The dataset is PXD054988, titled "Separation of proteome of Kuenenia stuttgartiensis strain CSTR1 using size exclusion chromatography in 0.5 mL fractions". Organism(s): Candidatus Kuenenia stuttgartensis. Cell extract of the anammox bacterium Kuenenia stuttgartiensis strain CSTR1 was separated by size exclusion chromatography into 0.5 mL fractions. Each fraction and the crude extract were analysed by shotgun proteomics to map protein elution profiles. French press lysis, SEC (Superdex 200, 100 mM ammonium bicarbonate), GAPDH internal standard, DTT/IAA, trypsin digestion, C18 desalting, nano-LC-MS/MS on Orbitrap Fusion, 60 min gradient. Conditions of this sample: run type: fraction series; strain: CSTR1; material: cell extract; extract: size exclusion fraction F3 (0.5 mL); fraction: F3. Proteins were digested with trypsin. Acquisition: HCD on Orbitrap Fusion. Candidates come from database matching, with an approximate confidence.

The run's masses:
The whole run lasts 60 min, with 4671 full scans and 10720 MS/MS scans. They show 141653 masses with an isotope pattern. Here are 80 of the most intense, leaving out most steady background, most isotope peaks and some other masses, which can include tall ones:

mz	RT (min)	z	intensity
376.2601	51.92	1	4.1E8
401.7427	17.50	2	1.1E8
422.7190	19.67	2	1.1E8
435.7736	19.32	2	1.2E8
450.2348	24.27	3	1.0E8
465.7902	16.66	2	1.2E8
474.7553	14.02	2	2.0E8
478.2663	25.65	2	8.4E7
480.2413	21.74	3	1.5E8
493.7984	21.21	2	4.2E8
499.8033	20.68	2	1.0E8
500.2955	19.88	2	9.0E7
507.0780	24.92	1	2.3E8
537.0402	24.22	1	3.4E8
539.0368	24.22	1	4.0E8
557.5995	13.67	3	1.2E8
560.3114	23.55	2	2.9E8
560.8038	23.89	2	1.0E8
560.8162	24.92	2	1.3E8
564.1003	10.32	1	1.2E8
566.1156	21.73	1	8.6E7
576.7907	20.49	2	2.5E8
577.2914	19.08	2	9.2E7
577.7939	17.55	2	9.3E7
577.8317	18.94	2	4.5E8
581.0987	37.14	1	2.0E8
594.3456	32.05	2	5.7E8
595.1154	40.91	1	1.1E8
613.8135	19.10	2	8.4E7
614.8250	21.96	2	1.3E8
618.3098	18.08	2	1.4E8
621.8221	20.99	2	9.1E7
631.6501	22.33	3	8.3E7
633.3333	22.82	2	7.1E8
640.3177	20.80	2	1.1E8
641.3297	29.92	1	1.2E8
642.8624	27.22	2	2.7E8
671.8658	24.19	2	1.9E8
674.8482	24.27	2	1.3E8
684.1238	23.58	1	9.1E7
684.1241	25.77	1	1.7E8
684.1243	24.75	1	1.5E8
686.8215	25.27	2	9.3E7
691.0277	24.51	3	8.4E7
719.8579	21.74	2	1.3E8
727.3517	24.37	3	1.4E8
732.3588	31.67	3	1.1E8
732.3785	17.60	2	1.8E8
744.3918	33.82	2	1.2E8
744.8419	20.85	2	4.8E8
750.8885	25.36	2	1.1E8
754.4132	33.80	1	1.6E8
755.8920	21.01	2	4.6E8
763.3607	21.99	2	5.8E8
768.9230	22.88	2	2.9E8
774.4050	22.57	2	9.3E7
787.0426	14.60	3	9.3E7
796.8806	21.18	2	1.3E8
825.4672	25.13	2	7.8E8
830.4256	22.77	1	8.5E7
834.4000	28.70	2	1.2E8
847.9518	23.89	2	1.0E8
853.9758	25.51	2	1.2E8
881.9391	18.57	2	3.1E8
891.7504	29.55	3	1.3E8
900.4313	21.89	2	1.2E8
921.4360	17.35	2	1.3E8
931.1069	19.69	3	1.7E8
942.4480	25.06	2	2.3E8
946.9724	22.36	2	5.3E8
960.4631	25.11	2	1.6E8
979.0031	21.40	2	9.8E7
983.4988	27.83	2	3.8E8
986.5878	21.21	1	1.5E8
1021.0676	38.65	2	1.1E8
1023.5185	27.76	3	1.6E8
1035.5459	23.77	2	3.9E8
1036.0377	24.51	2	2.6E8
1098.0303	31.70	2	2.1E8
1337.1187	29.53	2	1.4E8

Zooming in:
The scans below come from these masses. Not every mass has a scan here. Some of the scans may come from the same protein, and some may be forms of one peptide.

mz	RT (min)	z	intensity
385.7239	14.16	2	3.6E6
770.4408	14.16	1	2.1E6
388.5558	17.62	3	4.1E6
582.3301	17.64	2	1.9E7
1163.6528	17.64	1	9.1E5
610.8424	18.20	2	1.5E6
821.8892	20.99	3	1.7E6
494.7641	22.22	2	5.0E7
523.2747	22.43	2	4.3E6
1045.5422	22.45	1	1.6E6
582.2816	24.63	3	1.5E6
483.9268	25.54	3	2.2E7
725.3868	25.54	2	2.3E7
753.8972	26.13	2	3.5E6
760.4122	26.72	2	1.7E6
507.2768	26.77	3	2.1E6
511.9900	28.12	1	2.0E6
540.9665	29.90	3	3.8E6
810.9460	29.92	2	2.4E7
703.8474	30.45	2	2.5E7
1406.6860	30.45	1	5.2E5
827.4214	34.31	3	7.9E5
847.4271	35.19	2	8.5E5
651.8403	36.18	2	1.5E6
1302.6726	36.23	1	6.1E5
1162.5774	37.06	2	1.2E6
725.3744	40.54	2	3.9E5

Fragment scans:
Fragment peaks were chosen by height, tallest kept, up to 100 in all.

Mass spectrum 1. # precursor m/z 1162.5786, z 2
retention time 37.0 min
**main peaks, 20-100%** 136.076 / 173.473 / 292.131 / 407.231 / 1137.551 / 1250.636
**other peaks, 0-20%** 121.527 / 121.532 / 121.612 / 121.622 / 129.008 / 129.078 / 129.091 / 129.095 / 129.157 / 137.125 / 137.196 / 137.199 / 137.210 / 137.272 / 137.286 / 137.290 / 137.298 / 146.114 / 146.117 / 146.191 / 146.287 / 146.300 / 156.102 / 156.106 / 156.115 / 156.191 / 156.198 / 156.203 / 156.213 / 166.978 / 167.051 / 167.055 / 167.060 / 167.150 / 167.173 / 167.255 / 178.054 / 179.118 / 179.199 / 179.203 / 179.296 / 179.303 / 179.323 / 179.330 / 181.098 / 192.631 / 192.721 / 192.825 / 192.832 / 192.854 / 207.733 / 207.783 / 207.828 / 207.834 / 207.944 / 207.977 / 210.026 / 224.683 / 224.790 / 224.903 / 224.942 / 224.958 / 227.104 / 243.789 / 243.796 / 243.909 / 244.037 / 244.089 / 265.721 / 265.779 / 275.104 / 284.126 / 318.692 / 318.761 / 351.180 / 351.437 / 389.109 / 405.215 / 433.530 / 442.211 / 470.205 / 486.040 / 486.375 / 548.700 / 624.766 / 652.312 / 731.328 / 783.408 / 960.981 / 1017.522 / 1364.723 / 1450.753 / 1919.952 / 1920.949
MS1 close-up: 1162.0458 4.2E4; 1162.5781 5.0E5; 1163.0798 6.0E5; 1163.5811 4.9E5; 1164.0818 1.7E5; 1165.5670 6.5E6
Candidate peptides:
1. YQIPEGWSILPFELEDPYK (very likely)
Marked peaks:
136.076 → immonium Y
275.104 → b2-NH3
284.126 → internal-PEG
292.131 → b2
405.215 → b3
407.231 → y3
470.205 → internal-PEGW
731.328 → internal-PFELED
1137.551 → y9
1250.636 → y10
1450.753 → y12
1919.952 → y16
1920.949 → y16 isotope

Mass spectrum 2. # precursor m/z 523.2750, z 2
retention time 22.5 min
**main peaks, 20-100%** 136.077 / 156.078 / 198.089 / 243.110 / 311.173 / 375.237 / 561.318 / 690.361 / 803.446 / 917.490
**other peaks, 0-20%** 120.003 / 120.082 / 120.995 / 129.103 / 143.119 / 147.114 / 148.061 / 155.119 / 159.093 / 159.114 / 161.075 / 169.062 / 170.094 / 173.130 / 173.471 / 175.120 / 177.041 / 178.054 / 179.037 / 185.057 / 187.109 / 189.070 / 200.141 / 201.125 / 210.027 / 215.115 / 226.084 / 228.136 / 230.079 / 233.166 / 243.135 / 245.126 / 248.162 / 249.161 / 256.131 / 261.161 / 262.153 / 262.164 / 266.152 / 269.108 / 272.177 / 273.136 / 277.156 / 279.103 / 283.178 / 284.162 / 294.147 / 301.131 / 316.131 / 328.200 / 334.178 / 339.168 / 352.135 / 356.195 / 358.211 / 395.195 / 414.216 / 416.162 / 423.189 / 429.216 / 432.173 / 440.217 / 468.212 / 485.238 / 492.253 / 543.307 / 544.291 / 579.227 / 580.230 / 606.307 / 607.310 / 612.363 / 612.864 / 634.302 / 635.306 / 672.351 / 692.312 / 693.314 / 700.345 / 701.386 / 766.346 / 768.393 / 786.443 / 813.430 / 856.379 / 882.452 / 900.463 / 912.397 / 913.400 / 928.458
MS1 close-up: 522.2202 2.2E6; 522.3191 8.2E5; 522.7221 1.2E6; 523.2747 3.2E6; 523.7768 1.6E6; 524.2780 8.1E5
Candidate peptides:
1. (cam)-ANIEWISR (very likely)
Marked peaks:
159.093 → immonium W
173.130 → internal-IS-CO
175.120 → y1
200.141 → internal-NI-CO
201.125 → internal-IS
215.115 → a2
226.084 → b2-NH3
228.136 → internal-NI
243.110 → b2
243.135 → internal-IE
245.126 → y2-NH3
262.153 → y2
316.131 → internal-EW
328.200 → a3
339.168 → b3-NH3
356.195 → b3
358.211 → y3-NH3
375.237 → y3
429.216 → internal-IEW
468.212 → b4-NH3
485.238 → b4
543.307 → y4-H2O
544.291 → y4-NH3
561.318 → y4
672.351 → y5-H2O
690.361 → y5
803.446 → y6
900.463 → y7-NH3
917.490 → y7

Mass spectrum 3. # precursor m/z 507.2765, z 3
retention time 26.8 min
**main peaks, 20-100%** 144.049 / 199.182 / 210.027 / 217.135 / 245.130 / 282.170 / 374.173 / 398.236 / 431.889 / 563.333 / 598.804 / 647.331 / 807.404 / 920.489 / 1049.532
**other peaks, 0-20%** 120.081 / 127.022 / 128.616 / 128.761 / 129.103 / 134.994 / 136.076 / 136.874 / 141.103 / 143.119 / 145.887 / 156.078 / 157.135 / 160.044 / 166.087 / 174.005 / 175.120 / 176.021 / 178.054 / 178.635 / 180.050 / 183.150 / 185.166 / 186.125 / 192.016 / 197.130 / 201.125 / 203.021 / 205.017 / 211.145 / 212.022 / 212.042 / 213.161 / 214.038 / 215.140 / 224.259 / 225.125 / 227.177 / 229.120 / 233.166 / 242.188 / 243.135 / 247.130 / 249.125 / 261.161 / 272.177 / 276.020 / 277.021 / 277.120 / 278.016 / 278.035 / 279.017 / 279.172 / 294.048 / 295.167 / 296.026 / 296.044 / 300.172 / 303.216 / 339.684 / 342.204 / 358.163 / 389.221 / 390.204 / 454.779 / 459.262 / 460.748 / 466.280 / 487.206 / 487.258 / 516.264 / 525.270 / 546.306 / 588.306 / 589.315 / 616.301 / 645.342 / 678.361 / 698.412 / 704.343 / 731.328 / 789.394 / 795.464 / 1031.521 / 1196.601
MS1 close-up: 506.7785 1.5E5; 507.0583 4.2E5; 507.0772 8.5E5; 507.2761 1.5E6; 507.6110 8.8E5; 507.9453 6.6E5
Candidate peptides:
1. ILPFELEDPYKR (near certain)
Marked peaks:
120.081 → immonium F
136.076 → immonium Y
175.120 → y1
183.150 → internal-LP-CO
199.182 → a2
211.145 → internal-LP
215.140 → internal-EL-CO
217.135 → internal-PF-CO
225.125 → internal-EL-H2O
227.177 → b2
243.135 → internal-EL
245.130 → internal-PF
249.125 → internal-FE-CO
277.120 → internal-FE
282.170 → y4 2+
303.216 → y2
339.684 → y5 2+
358.163 → internal-LED
374.173 → internal-PFE
389.221 → internal-PYK
390.204 → internal-FEL
431.889 → y10 3+
460.748 → y7 2+
466.280 → y3
487.206 → internal-ELED
487.258 → internal-LPFE
516.264 → y8-H2O 2+
525.270 → y8 2+
546.306 → y4-NH3
563.333 → y4
598.804 → y9 2+
616.301 → internal-PFELE
647.331 → y10 2+
678.361 → y5
731.328 → internal-PFELED
789.394 → y6-H2O
807.404 → y6
920.489 → y7
1031.521 → y8-H2O
1049.532 → y8
1196.601 → y9

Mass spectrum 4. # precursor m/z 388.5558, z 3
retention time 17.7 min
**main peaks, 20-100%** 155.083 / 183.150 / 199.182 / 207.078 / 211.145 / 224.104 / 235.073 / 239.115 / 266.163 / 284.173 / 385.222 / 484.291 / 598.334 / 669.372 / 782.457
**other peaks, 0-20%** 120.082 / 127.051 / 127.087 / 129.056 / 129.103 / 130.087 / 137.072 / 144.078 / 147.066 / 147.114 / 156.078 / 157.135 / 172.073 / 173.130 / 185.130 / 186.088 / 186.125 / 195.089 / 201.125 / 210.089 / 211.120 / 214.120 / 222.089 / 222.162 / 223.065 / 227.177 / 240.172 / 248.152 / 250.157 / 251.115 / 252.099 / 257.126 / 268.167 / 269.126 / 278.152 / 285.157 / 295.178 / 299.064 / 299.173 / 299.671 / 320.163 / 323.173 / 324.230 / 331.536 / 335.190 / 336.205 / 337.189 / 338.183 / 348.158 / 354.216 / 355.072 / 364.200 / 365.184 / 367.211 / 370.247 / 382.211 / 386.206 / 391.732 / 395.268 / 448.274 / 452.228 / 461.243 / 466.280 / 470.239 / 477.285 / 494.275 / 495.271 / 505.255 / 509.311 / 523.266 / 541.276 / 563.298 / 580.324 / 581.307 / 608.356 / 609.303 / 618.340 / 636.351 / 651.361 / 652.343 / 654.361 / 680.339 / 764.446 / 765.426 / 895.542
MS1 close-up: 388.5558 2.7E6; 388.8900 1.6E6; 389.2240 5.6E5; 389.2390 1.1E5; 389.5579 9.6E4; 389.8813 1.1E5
Candidate peptides:
1. NGPILANVTHK (near certain)
Marked peaks:
127.087 → internal-GP-CO
129.103 → y1-H2O
130.087 → y1-NH3
144.078 → a2
147.114 → y1
155.083 → internal-GP
157.135 → internal-LA-CO
172.073 → b2
173.130 → internal-VT-CO
183.150 → internal-PI-CO
185.130 → internal-LA
186.088 → internal-AN
186.125 → internal-NV-CO
199.182 → internal-IL-CO
201.125 → internal-VT
211.120 → internal-TH-CO
211.145 → internal-PI
214.120 → internal-NV
227.177 → internal-IL
239.115 → internal-TH
251.115 → b3-H2O
252.099 → b3-NH3
266.163 → y2-H2O
268.167 → internal-GPI
269.126 → b3
284.173 → y2
285.157 → internal-ANV
299.173 → internal-LAN
299.671 → y5 2+
324.230 → internal-PIL
331.536 → y9 3+
335.190 → y6 2+
338.183 → internal-VTH
354.216 → a4
364.200 → b4-H2O
365.184 → b4-NH3
367.211 → y3-H2O
382.211 → b4
385.222 → y3
386.206 → internal-ANVT
391.732 → y7 2+
395.268 → internal-PILA
448.274 → y8 2+
452.228 → internal-NVTH
466.280 → y4-H2O
477.285 → b5-H2O
484.291 → y4
509.311 → internal-PILAN
580.324 → y5-H2O
581.307 → y5-NH3
598.334 → y5
651.361 → y6-H2O
652.343 → y6-NH3
669.372 → y6
764.446 → y7-H2O
765.426 → y7-NH3
782.457 → y7
895.542 → y8

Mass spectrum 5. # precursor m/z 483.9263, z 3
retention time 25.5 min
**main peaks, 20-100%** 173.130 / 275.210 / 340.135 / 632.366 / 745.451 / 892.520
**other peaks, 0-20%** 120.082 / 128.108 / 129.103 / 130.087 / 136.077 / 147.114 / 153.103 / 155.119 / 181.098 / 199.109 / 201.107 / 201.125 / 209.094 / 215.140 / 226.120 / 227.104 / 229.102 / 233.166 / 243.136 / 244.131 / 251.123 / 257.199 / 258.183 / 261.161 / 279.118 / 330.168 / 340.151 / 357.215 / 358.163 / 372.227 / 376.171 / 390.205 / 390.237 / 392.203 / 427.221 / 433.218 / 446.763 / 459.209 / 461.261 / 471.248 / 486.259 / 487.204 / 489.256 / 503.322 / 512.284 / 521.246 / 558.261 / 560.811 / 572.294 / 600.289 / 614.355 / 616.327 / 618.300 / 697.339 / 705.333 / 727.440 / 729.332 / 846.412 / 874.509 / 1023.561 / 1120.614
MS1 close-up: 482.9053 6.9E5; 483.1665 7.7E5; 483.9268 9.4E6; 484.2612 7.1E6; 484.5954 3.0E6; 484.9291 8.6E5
Candidate peptides:
1. SIEPMFLEIDKK (near certain)
Marked peaks:
120.082 → immonium F
129.103 → y1-H2O
130.087 → y1-NH3
147.114 → y1
173.130 → a2
199.109 → internal-EP-CO
201.107 → internal-PM-CO
201.125 → b2
209.094 → internal-EP-H2O
215.140 → internal-IE-CO
227.104 → internal-EP
229.102 → internal-PM
233.166 → internal-FL-CO
243.136 → internal-IE
244.131 → internal-DK
251.123 → internal-MF-CO
257.199 → y2-H2O
258.183 → y2-NH3
261.161 → internal-FL
275.210 → y2
279.118 → internal-MF
330.168 → b3
340.151 → internal-EID-H2O
357.215 → internal-IDK
358.163 → internal-EID
372.227 → y3-H2O
376.171 → internal-PMF
390.205 → internal-FLE
390.237 → y3
392.203 → internal-MFL
427.221 → b4
446.763 → y7 2+
471.248 → internal-LEID
486.259 → internal-EIDK
489.256 → internal-PMFL
503.322 → y4
512.284 → y8 2+
521.246 → internal-MFLE
558.261 → b5
560.811 → y9 2+
614.355 → y5-H2O
616.327 → y10-H2O 2+
618.300 → internal-PMFLE
632.366 → y5
705.333 → b6
727.440 → y6-H2O
745.451 → y6
874.509 → y7-H2O
892.520 → y7
1023.561 → y8
1120.614 → y9

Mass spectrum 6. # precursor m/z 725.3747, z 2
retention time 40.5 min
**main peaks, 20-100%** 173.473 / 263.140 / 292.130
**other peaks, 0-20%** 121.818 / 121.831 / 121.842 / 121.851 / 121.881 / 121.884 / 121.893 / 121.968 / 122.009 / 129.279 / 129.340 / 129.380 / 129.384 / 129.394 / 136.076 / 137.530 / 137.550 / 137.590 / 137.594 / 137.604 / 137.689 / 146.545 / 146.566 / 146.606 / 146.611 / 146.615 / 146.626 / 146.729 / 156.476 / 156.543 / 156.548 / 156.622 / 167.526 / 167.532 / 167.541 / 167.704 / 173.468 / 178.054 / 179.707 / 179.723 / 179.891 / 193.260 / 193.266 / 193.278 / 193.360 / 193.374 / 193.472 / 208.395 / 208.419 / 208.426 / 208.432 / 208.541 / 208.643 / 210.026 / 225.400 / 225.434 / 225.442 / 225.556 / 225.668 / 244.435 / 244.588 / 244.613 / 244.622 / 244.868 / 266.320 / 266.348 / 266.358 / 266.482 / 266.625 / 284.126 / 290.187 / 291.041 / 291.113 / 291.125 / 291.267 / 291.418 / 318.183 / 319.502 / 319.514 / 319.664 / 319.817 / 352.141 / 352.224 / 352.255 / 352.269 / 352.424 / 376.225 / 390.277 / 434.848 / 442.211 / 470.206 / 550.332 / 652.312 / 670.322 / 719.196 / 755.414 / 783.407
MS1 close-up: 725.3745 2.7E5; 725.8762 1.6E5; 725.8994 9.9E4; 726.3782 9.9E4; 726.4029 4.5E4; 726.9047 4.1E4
Candidate peptides:
1. YQIPEGWSILPF (long shot)
Marked peaks:
136.076 → immonium Y
263.140 → y2
292.130 → b2
376.225 → y3
670.322 → b6-H2O

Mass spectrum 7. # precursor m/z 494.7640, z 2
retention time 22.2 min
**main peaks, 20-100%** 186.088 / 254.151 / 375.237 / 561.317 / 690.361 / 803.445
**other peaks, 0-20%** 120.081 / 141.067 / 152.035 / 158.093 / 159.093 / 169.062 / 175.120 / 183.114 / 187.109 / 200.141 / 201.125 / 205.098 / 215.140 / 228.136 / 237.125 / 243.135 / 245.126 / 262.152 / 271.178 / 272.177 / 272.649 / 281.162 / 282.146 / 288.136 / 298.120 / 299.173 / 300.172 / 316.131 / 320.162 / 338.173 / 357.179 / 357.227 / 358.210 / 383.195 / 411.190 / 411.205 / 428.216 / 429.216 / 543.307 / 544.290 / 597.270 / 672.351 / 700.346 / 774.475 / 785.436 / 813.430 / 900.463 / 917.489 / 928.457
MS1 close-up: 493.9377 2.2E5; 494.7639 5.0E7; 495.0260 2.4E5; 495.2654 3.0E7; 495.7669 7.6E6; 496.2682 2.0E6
Against scan 2, this peptide measures about 57.02 Da lighter. Recurring here: that scan's y1, y2, y3, y4, y5, y6 and y7. Shifted by that mass: that scan's b2 to 186.088, b3 to 299.173, b4 to 428.216.
Candidate peptides:
1. ANIEWISR (near certain)
Marked peaks:
158.093 → a2
159.093 → immonium W
169.062 → b2-NH3
175.120 → y1
183.114 → internal-IS-H2O
186.088 → b2
200.141 → internal-NI-CO
201.125 → internal-IS
215.140 → internal-IE-CO
228.136 → internal-NI
243.135 → internal-IE
245.126 → y2-NH3
262.152 → y2
271.178 → a3
272.177 → internal-WI-CO
272.649 → y4-NH3 2+
281.162 → y4 2+
282.146 → b3-NH3
288.136 → internal-EW-CO
298.120 → internal-EW-H2O
299.173 → b3
300.172 → internal-WI
316.131 → internal-EW
357.179 → internal-NIE
357.227 → y3-H2O
358.210 → y3-NH3
375.237 → y3
411.190 → b4-NH3
411.205 → internal-IEW-H2O
428.216 → b4
429.216 → internal-IEW
543.307 → y4-H2O
544.290 → y4-NH3
561.317 → y4
597.270 → b5-NH3
672.351 → y5-H2O
690.361 → y5
785.436 → y6-H2O
803.445 → y6
900.463 → y7-NH3
917.489 → y7

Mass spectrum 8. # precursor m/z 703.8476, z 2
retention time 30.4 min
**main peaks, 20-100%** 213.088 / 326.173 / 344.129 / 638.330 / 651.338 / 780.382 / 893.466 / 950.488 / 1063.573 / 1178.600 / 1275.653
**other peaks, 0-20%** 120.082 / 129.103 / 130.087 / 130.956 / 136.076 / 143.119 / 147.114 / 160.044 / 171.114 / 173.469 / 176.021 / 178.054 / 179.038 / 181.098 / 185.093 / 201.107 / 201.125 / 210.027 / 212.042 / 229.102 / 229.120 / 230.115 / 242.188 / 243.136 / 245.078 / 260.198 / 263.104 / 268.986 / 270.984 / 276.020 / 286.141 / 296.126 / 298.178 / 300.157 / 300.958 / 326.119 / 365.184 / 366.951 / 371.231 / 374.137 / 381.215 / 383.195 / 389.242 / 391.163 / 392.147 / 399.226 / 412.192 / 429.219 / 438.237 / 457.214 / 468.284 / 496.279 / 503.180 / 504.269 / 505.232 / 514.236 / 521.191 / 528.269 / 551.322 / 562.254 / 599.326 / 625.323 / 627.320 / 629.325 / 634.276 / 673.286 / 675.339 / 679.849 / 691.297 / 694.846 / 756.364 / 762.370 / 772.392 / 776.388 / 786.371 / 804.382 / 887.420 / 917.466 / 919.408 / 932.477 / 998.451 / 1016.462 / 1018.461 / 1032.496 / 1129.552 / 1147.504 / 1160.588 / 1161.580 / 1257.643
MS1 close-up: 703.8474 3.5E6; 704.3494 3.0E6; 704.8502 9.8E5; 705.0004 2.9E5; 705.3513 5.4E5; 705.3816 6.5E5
Candidate peptides:
1. MPDLGLEFDEIK (near certain)
Marked peaks:
120.082 → immonium F
129.103 → y1-H2O
130.087 → y1-NH3
143.119 → internal-LG-CO
147.114 → y1
171.114 → internal-LG
185.093 → internal-PD-CO
201.107 → a2
201.125 → internal-DL-CO
213.088 → internal-PD
229.102 → b2
229.120 → internal-DL
242.188 → y2-H2O
243.136 → internal-LE
245.078 → internal-DE
260.198 → y2
263.104 → internal-FD
286.141 → internal-DLG
300.157 → internal-GLE
326.119 → b3-H2O
326.173 → internal-PDL
344.129 → b3
371.231 → y3-H2O
374.137 → internal-EFD-H2O
383.195 → internal-PDLG
389.242 → y3
392.147 → internal-EFD
399.226 → internal-DLGL
429.219 → a4
457.214 → b4
496.279 → internal-PDLGL
504.269 → y4
505.232 → internal-LEFD
514.236 → b5
521.191 → internal-EFDE
599.326 → a6
625.323 → internal-PDLGLE
627.320 → b6
629.325 → y11-H2O 2+
638.330 → y11 2+
651.338 → y5
694.846 → precursor-H2O 2+
756.364 → b7
762.370 → y6-H2O
780.382 → y6
893.466 → y7
932.477 → y8-H2O
950.488 → y8
1018.461 → b9
1063.573 → y9
1147.504 → b10
1160.588 → y10-H2O
1161.580 → y10-NH3
1178.600 → y10
1257.643 → y11-H2O
1275.653 → y11

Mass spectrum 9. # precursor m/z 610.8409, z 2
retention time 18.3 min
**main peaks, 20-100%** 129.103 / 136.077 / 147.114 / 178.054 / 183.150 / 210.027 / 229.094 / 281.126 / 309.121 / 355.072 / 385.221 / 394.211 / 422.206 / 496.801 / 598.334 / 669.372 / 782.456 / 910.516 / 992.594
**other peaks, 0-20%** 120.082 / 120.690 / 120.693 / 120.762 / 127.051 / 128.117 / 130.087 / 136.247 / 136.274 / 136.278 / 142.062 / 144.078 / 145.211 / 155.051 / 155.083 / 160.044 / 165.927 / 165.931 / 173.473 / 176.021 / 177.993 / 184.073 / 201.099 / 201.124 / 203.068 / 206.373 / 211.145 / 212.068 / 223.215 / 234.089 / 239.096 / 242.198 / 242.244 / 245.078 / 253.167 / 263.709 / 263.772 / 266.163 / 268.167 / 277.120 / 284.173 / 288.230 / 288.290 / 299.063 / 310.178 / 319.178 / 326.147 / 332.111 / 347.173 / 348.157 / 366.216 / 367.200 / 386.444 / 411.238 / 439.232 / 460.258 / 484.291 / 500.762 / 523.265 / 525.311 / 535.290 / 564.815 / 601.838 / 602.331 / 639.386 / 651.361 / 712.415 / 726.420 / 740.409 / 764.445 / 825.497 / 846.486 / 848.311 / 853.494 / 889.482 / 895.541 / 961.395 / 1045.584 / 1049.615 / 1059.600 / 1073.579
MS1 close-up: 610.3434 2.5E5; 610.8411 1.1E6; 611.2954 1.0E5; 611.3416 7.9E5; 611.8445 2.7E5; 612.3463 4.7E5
Relative to scan 4, this peptide measures about 57.02 Da heavier. Shared peaks include that scan's y1, y2, y3, y4, y5, y6, y7 and y8. Moved by the same mass: scan 4's b2 to 229.094, b3 to 326.147, b4 to 439.232.
Candidate peptides:
1. (cam)-NGPILANVTHK (likely)
Marked peaks:
129.103 → y1-H2O
130.087 → y1-NH3
144.078 → a1
147.114 → y1
155.083 → internal-GP
183.150 → internal-PI-CO
201.099 → a2
201.124 → internal-VT
211.145 → internal-PI
212.068 → b2-NH3
229.094 → b2
266.163 → y2-H2O
268.167 → internal-GPI
284.173 → y2
309.121 → b3-NH3
326.147 → b3
385.221 → y3
411.238 → a4
422.206 → b4-NH3
439.232 → b4
484.291 → y4
496.801 → y9 2+
525.311 → y10 2+
535.290 → b5-NH3
598.334 → y5
601.838 → precursor-H2O 2+
602.331 → precursor-NH3 2+
651.361 → y6-H2O
669.372 → y6
764.445 → y7-H2O
782.456 → y7
895.541 → y8
992.594 → y9
1049.615 → y10

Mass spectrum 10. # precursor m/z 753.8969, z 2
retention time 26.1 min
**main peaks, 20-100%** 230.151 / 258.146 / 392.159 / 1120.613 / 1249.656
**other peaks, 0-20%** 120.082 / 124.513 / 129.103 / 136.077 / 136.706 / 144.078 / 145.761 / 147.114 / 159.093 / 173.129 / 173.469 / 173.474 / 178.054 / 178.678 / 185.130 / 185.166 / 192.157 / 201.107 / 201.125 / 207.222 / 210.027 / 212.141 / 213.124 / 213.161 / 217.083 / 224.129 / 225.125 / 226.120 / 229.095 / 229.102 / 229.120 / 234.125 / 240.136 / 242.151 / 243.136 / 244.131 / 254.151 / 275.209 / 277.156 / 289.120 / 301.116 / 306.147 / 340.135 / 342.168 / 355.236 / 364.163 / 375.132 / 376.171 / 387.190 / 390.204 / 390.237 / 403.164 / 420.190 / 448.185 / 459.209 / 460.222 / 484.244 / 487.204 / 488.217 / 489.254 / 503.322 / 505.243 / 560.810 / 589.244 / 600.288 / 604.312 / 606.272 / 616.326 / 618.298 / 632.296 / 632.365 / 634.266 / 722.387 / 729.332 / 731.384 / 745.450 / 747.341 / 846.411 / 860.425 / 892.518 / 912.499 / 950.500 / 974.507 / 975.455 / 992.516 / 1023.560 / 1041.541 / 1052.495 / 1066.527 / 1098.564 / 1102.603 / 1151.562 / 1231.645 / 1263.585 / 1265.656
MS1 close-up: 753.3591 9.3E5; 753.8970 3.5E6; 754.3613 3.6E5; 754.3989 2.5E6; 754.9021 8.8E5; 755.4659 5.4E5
Candidate peptides:
1. (cam)-SIEPMFLEIDKK (toss-up)
Marked peaks:
120.082 → immonium F
129.103 → y1-H2O
147.114 → y1
201.107 → internal-PM-CO
201.125 → internal-ID-CO
225.125 → internal-IE-H2O
229.102 → internal-PM
229.120 → internal-ID
230.151 → a2
240.136 → b2-H2O
243.136 → internal-IE
244.131 → internal-DK
258.146 → b2
275.209 → y2
376.171 → internal-PMF
387.190 → b3
390.204 → internal-FLE
390.237 → y3
484.244 → b4
489.254 → internal-PMFL
503.322 → y4
560.810 → y9 2+
616.326 → y10-H2O 2+
618.298 → internal-PMFLE
632.365 → y5
731.384 → internal-PMFLEI
745.450 → y6
892.518 → y7
1023.560 → y8
1102.603 → y9-H2O
1120.613 → y9
1231.645 → y10-H2O
1249.656 → y10

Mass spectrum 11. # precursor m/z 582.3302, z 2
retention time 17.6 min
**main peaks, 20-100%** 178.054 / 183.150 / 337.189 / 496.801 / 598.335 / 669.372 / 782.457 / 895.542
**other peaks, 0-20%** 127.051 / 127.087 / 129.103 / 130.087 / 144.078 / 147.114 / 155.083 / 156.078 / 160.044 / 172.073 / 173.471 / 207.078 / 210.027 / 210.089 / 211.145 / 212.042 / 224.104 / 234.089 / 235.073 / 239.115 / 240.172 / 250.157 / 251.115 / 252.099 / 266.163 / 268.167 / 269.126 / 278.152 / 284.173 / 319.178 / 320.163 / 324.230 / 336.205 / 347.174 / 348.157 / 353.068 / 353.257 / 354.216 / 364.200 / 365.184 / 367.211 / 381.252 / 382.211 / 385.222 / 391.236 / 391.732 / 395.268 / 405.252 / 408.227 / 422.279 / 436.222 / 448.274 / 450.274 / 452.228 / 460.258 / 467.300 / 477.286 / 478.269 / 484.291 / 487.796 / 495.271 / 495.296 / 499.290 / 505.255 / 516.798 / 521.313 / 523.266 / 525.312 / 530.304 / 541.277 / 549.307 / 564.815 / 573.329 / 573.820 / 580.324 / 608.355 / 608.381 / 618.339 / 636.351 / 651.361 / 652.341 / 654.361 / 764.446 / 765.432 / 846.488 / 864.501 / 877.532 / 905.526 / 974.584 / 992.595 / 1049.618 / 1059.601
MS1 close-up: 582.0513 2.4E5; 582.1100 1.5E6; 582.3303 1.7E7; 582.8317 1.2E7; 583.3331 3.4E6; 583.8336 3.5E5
Same neutral mass as scan 4, in a different charge state and at about the same time. The peaks in common include scan 4's y3, y4, y5, y6, y7, y7 2+, y8 and y8 2+.
Candidate peptides:
1. NGPILANVTHK (near certain)
Marked peaks:
127.087 → internal-GP-CO
129.103 → y1-H2O
130.087 → y1-NH3
144.078 → a2
147.114 → y1
155.083 → internal-GP
172.073 → b2
183.150 → internal-PI-CO
211.145 → internal-PI
239.115 → internal-TH
251.115 → b3-H2O
252.099 → b3-NH3
266.163 → y2-H2O
268.167 → internal-GPI
269.126 → b3
284.173 → y2
324.230 → internal-PIL
354.216 → a4
364.200 → b4-H2O
365.184 → b4-NH3
367.211 → y3-H2O
381.252 → internal-GPIL
382.211 → b4
385.222 → y3
391.732 → y7 2+
395.268 → internal-PILA
448.274 → y8 2+
452.228 → internal-NVTH
467.300 → a5
477.286 → b5-H2O
478.269 → b5-NH3
484.291 → y4
487.796 → y9-H2O 2+
495.296 → b5
496.801 → y9 2+
516.798 → y10-NH3 2+
525.312 → y10 2+
549.307 → b6-NH3
573.329 → precursor-H2O 2+
573.820 → precursor-NH3 2+
580.324 → y5-H2O
598.335 → y5
608.381 → internal-PILANV
651.361 → y6-H2O
652.341 → y6-NH3
669.372 → y6
764.446 → y7-H2O
765.432 → y7-NH3
782.457 → y7
877.532 → y8-H2O
895.542 → y8
974.584 → y9-H2O
992.595 → y9
1049.618 → y10

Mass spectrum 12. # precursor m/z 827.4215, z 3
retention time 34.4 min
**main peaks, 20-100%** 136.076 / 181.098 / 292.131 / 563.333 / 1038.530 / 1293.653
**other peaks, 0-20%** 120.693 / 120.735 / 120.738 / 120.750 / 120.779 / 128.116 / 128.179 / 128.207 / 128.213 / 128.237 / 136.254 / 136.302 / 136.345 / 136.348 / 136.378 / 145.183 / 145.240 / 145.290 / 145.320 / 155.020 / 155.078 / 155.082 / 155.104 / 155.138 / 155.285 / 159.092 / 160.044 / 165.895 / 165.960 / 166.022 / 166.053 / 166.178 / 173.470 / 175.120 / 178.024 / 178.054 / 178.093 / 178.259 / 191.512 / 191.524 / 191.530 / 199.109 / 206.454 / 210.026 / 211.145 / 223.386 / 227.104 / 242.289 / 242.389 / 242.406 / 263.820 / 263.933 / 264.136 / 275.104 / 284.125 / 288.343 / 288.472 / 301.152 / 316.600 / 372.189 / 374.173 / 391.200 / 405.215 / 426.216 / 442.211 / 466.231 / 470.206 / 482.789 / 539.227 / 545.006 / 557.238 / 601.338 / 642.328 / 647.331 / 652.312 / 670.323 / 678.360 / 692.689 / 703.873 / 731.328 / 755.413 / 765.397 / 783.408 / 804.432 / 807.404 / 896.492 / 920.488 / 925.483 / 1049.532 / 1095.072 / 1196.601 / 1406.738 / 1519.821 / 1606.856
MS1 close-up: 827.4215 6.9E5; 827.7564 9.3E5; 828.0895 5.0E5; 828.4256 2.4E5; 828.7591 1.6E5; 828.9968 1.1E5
Against scan 1, the neutral mass is about 156.10 Da heavier. Shared peaks include that scan's b2 and b3. Shifted by that mass: scan 1's y3 to 563.333 (y4 here), y9 to 1293.653 (y10 here), y10 to 1406.738 (y11 here), y12 to 1606.856 (y13 here).
Candidate peptides:
1. YQIPEGWSILPFELEDPYKR (near certain)
Marked peaks:
136.076 → immonium Y
159.092 → immonium W
175.120 → y1
199.109 → internal-PE-CO
211.145 → internal-IP
227.104 → internal-PE
264.136 → a2
275.104 → b2-NH3
284.125 → internal-PEG
292.131 → b2
374.173 → internal-PFE
405.215 → b3
470.206 → internal-PEGW
557.238 → internal-PEGWS
563.333 → y4
647.331 → y10 2+
670.323 → b6-H2O
678.360 → y5
692.689 → y17 3+
703.873 → y11 2+
731.328 → internal-PFELED
807.404 → y6
920.488 → y7
925.483 → y15 2+
1038.530 → y17 2+
1049.532 → y8
1095.072 → y18 2+
1196.601 → y9
1293.653 → y10
1406.738 → y11
1519.821 → y12
1606.856 → y13

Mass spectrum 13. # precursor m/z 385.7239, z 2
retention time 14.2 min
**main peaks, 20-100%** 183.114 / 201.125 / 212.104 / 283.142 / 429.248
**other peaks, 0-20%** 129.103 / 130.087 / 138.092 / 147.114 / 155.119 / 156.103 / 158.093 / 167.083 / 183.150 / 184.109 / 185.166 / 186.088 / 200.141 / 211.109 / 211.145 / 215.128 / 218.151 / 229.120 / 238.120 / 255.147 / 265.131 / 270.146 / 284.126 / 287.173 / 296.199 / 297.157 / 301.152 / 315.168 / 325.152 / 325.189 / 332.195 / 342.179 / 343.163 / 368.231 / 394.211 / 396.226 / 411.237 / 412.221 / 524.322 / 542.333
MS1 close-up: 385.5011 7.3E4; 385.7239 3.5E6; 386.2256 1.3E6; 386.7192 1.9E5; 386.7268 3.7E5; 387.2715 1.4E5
Candidate peptides:
1. EVIPNAK (near certain)
Marked peaks:
129.103 → y1-H2O
130.087 → y1-NH3
147.114 → y1
158.093 → internal-NA-CO
183.150 → internal-IP-CO
184.109 → internal-PN-CO
186.088 → internal-NA
200.141 → y2-H2O
201.125 → a2
211.109 → b2-H2O
211.145 → internal-IP
212.104 → internal-PN
215.128 → y4 2+
218.151 → y2
229.120 → b2
283.142 → internal-PNA
315.168 → y3-NH3
325.189 → internal-IPN
332.195 → y3
396.226 → internal-IPNA
411.237 → y4-H2O
412.221 → y4-NH3
429.248 → y4
542.333 → y5

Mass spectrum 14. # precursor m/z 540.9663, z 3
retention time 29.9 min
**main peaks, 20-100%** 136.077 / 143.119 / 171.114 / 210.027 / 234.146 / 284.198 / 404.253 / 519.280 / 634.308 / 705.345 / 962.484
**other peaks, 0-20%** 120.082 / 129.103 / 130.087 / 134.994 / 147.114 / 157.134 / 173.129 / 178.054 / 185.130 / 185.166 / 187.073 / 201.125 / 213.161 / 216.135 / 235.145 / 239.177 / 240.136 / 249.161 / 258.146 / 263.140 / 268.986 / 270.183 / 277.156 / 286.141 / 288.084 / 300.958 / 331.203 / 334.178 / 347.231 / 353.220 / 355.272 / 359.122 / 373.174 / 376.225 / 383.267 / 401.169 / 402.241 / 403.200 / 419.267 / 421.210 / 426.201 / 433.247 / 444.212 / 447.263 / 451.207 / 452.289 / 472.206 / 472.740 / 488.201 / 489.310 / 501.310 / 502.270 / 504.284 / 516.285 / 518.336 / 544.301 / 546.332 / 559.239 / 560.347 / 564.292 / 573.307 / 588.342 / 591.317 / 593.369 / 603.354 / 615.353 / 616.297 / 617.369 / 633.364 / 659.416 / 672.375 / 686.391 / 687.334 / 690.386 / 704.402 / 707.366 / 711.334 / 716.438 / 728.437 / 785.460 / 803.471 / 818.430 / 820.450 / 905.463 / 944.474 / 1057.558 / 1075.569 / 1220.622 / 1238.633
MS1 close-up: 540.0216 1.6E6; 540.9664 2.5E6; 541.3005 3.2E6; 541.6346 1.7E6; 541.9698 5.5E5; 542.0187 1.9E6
Candidate peptides:
1. AVIVYLGSIADDGLSK (near certain)
Marked peaks:
129.103 → y1-H2O
130.087 → y1-NH3
136.077 → immonium Y
143.119 → a2
147.114 → y1
157.134 → internal-IA-CO
171.114 → b2
173.129 → internal-SI-CO
185.130 → internal-IA
185.166 → internal-VI-CO
187.073 → internal-AD
201.125 → internal-SI
213.161 → internal-VI
216.135 → y2-H2O
234.146 → y2
235.145 → internal-VY-CO
240.136 → internal-LGS-H2O
249.161 → internal-YL-CO
258.146 → internal-LGS
263.140 → internal-VY
277.156 → internal-YL
284.198 → b3
286.141 → internal-DGL
288.084 → internal-DDG
334.178 → internal-YLG
347.231 → y3
355.272 → a4
359.122 → internal-ADDG
373.174 → internal-DGLS
376.225 → internal-IVY
383.267 → b4
401.169 → internal-DDGL
404.253 → y4
421.210 → internal-YLGS
433.247 → internal-VYLG
472.740 → y10-H2O 2+
489.310 → internal-IVYL
518.336 → a5
519.280 → y5
546.332 → b5
616.297 → y6-H2O
634.308 → y6
659.416 → b6
687.334 → y7-H2O
705.345 → y7
716.438 → b7
785.460 → b8-H2O
803.471 → b8
818.430 → y8
905.463 → y9
944.474 → y10-H2O
962.484 → y10
1057.558 → y11-H2O
1075.569 → y11
1220.622 → y12-H2O
1238.633 → y12

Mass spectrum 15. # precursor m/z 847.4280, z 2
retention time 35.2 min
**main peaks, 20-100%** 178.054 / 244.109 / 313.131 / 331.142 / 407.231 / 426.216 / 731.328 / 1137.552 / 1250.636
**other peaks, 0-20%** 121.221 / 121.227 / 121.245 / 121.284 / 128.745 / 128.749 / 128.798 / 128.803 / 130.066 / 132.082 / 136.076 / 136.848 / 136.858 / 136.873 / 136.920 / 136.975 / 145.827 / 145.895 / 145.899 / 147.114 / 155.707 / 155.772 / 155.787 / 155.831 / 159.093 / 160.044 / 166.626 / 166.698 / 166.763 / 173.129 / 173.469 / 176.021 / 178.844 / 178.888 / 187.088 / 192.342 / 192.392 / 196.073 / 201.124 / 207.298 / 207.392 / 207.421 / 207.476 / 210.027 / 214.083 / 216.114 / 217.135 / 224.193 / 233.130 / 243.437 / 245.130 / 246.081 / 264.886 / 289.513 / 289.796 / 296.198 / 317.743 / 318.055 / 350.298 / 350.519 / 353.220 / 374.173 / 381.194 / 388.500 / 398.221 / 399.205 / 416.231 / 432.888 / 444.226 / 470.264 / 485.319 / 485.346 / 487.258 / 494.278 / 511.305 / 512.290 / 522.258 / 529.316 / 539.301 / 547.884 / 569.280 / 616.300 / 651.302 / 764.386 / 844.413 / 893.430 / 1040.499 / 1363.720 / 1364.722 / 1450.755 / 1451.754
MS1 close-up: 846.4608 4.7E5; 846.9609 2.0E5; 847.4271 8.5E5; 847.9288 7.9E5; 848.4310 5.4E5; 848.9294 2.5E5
Against scan 1, the neutral mass is about 630.30 Da lighter. Recurring here: that scan's y3, y9, y10 and y12.
Candidate peptides:
1. GWSILPFELEDPYK (near certain)
Marked peaks:
136.076 → immonium Y
147.114 → y1
159.093 → immonium W
173.129 → internal-SI-CO
201.124 → internal-SI
216.114 → a2
217.135 → internal-PF-CO
244.109 → b2
245.130 → internal-PF
313.131 → b3-H2O
331.142 → b3
374.173 → internal-PFE
407.231 → y3
416.231 → a4
426.216 → b4-H2O
444.226 → b4
487.258 → internal-LPFE
522.258 → y4
539.301 → b5-H2O
569.280 → y9 2+
616.300 → internal-PFELE
651.302 → y5
731.328 → internal-PFELED
764.386 → y6
893.430 → y7
1040.499 → y8
1137.552 → y9
1250.636 → y10
1363.720 → y11
1364.722 → y11 isotope
1450.755 → y12
1451.754 → y12 isotope

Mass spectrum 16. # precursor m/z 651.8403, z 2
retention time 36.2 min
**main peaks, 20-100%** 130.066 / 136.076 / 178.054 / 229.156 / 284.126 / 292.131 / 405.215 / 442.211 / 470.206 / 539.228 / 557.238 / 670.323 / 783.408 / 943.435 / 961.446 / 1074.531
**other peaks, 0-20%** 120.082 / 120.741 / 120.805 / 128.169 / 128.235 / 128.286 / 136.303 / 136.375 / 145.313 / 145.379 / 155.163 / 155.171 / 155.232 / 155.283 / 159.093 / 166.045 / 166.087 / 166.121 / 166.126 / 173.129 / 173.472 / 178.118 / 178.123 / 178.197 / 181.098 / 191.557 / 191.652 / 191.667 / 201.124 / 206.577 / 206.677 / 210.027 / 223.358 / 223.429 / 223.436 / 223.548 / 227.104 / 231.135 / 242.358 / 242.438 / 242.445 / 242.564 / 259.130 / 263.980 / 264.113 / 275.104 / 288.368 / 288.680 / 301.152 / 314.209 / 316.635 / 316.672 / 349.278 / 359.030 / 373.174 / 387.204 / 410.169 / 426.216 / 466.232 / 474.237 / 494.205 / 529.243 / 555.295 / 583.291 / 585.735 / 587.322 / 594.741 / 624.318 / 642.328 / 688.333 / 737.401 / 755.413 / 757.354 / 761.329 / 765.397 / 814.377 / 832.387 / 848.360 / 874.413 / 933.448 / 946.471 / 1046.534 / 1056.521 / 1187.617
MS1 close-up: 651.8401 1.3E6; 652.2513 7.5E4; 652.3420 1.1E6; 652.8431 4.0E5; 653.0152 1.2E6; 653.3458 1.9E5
Relative to scan 1, this peptide measures about 1021.48 Da lighter. Recurring here: scan 1's b2 and b3. Shifted by that mass: scan 1's y10 to 229.156 (y2 here).
Candidate peptides:
1. YQIPEGWSILP (near certain)
Marked peaks:
136.076 → immonium Y
159.093 → immonium W
229.156 → y2
275.104 → b2-NH3
284.126 → internal-PEG
292.131 → b2
314.209 → internal-SIL
387.204 → b3-H2O
405.215 → b3
470.206 → internal-PEGW
557.238 → internal-PEGWS
670.323 → b6-H2O
688.333 → b6
783.408 → y7-H2O
874.413 → b7
933.448 → a8
943.435 → b8-H2O
961.446 → b8
1046.534 → a9
1056.521 → b9-H2O
1074.531 → b9
1187.617 → b10

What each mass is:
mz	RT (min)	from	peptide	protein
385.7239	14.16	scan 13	EVIPNAK	Putative (Tetraheme) protein (A0A6G7GL72)
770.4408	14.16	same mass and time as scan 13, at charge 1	EVIPNAK	Putative (Tetraheme) protein (A0A6G7GL72)
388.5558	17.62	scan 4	NGPILANVTHK	Putative (Tetraheme) protein (A0A6G7GL72)
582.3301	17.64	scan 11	NGPILANVTHK	Putative (Tetraheme) protein (A0A6G7GL72)
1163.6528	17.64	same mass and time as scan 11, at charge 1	NGPILANVTHK	Putative (Tetraheme) protein (A0A6G7GL72)
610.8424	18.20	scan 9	(cam)-NGPILANVTHK (uncertain)	Putative (Tetraheme) protein (A0A6G7GL72), if the peptide is right
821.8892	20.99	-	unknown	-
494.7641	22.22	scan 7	ANIEWISR	Putative (Tetraheme) protein (A0A6G7GL72)
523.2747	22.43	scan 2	(cam)-ANIEWISR	Putative (Tetraheme) protein (A0A6G7GL72)
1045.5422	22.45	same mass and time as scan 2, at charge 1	(cam)-ANIEWISR	Putative (Tetraheme) protein (A0A6G7GL72)
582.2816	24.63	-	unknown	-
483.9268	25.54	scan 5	SIEPMFLEIDKK	Putative (Tetraheme) protein (A0A6G7GL72)
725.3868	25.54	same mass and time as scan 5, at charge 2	SIEPMFLEIDKK	Putative (Tetraheme) protein (A0A6G7GL72)
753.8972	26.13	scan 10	(cam)-SIEPMFLEIDKK (only a guess)	Putative (Tetraheme) protein (A0A6G7GL72), if the peptide is right
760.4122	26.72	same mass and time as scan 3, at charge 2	ILPFELEDPYKR	Putative (Tetraheme) protein (A0A6G7GL72)
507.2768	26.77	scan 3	ILPFELEDPYKR	Putative (Tetraheme) protein (A0A6G7GL72)
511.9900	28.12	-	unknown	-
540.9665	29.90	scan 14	AVIVYLGSIADDGLSK	Putative (Tetraheme) protein (A0A6G7GL72)
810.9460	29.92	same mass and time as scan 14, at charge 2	AVIVYLGSIADDGLSK	Putative (Tetraheme) protein (A0A6G7GL72)
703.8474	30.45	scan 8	MPDLGLEFDEIK	Putative (Tetraheme) protein (A0A6G7GL72)
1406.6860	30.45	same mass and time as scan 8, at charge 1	MPDLGLEFDEIK	Putative (Tetraheme) protein (A0A6G7GL72)
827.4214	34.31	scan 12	YQIPEGWSILPFELEDPYKR	Putative (Tetraheme) protein (A0A6G7GL72)
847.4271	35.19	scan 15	GWSILPFELEDPYK	Putative (Tetraheme) protein (A0A6G7GL72)
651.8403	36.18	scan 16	YQIPEGWSILP	Putative (Tetraheme) protein (A0A6G7GL72)
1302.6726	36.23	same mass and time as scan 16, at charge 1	YQIPEGWSILP	Putative (Tetraheme) protein (A0A6G7GL72)
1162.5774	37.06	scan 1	YQIPEGWSILPFELEDPYK	Putative (Tetraheme) protein (A0A6G7GL72)
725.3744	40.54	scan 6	YQIPEGWSILPF (only a guess)	Putative (Tetraheme) protein (A0A6G7GL72), if the peptide is right

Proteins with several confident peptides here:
- Scans 1, 2, 3, 4, 5, 7, 8, 11, 12, 13, 14, 15 and 16: 11 peptides of Putative (Tetraheme) protein (KsCSTR_07920, A0A6G7GL72, Kuenenia stuttgartiensis). These scans cover residues 37-68, 71-89 and 96-130 of its 500 residues. Scans 6, 9 and 10 may belong here too.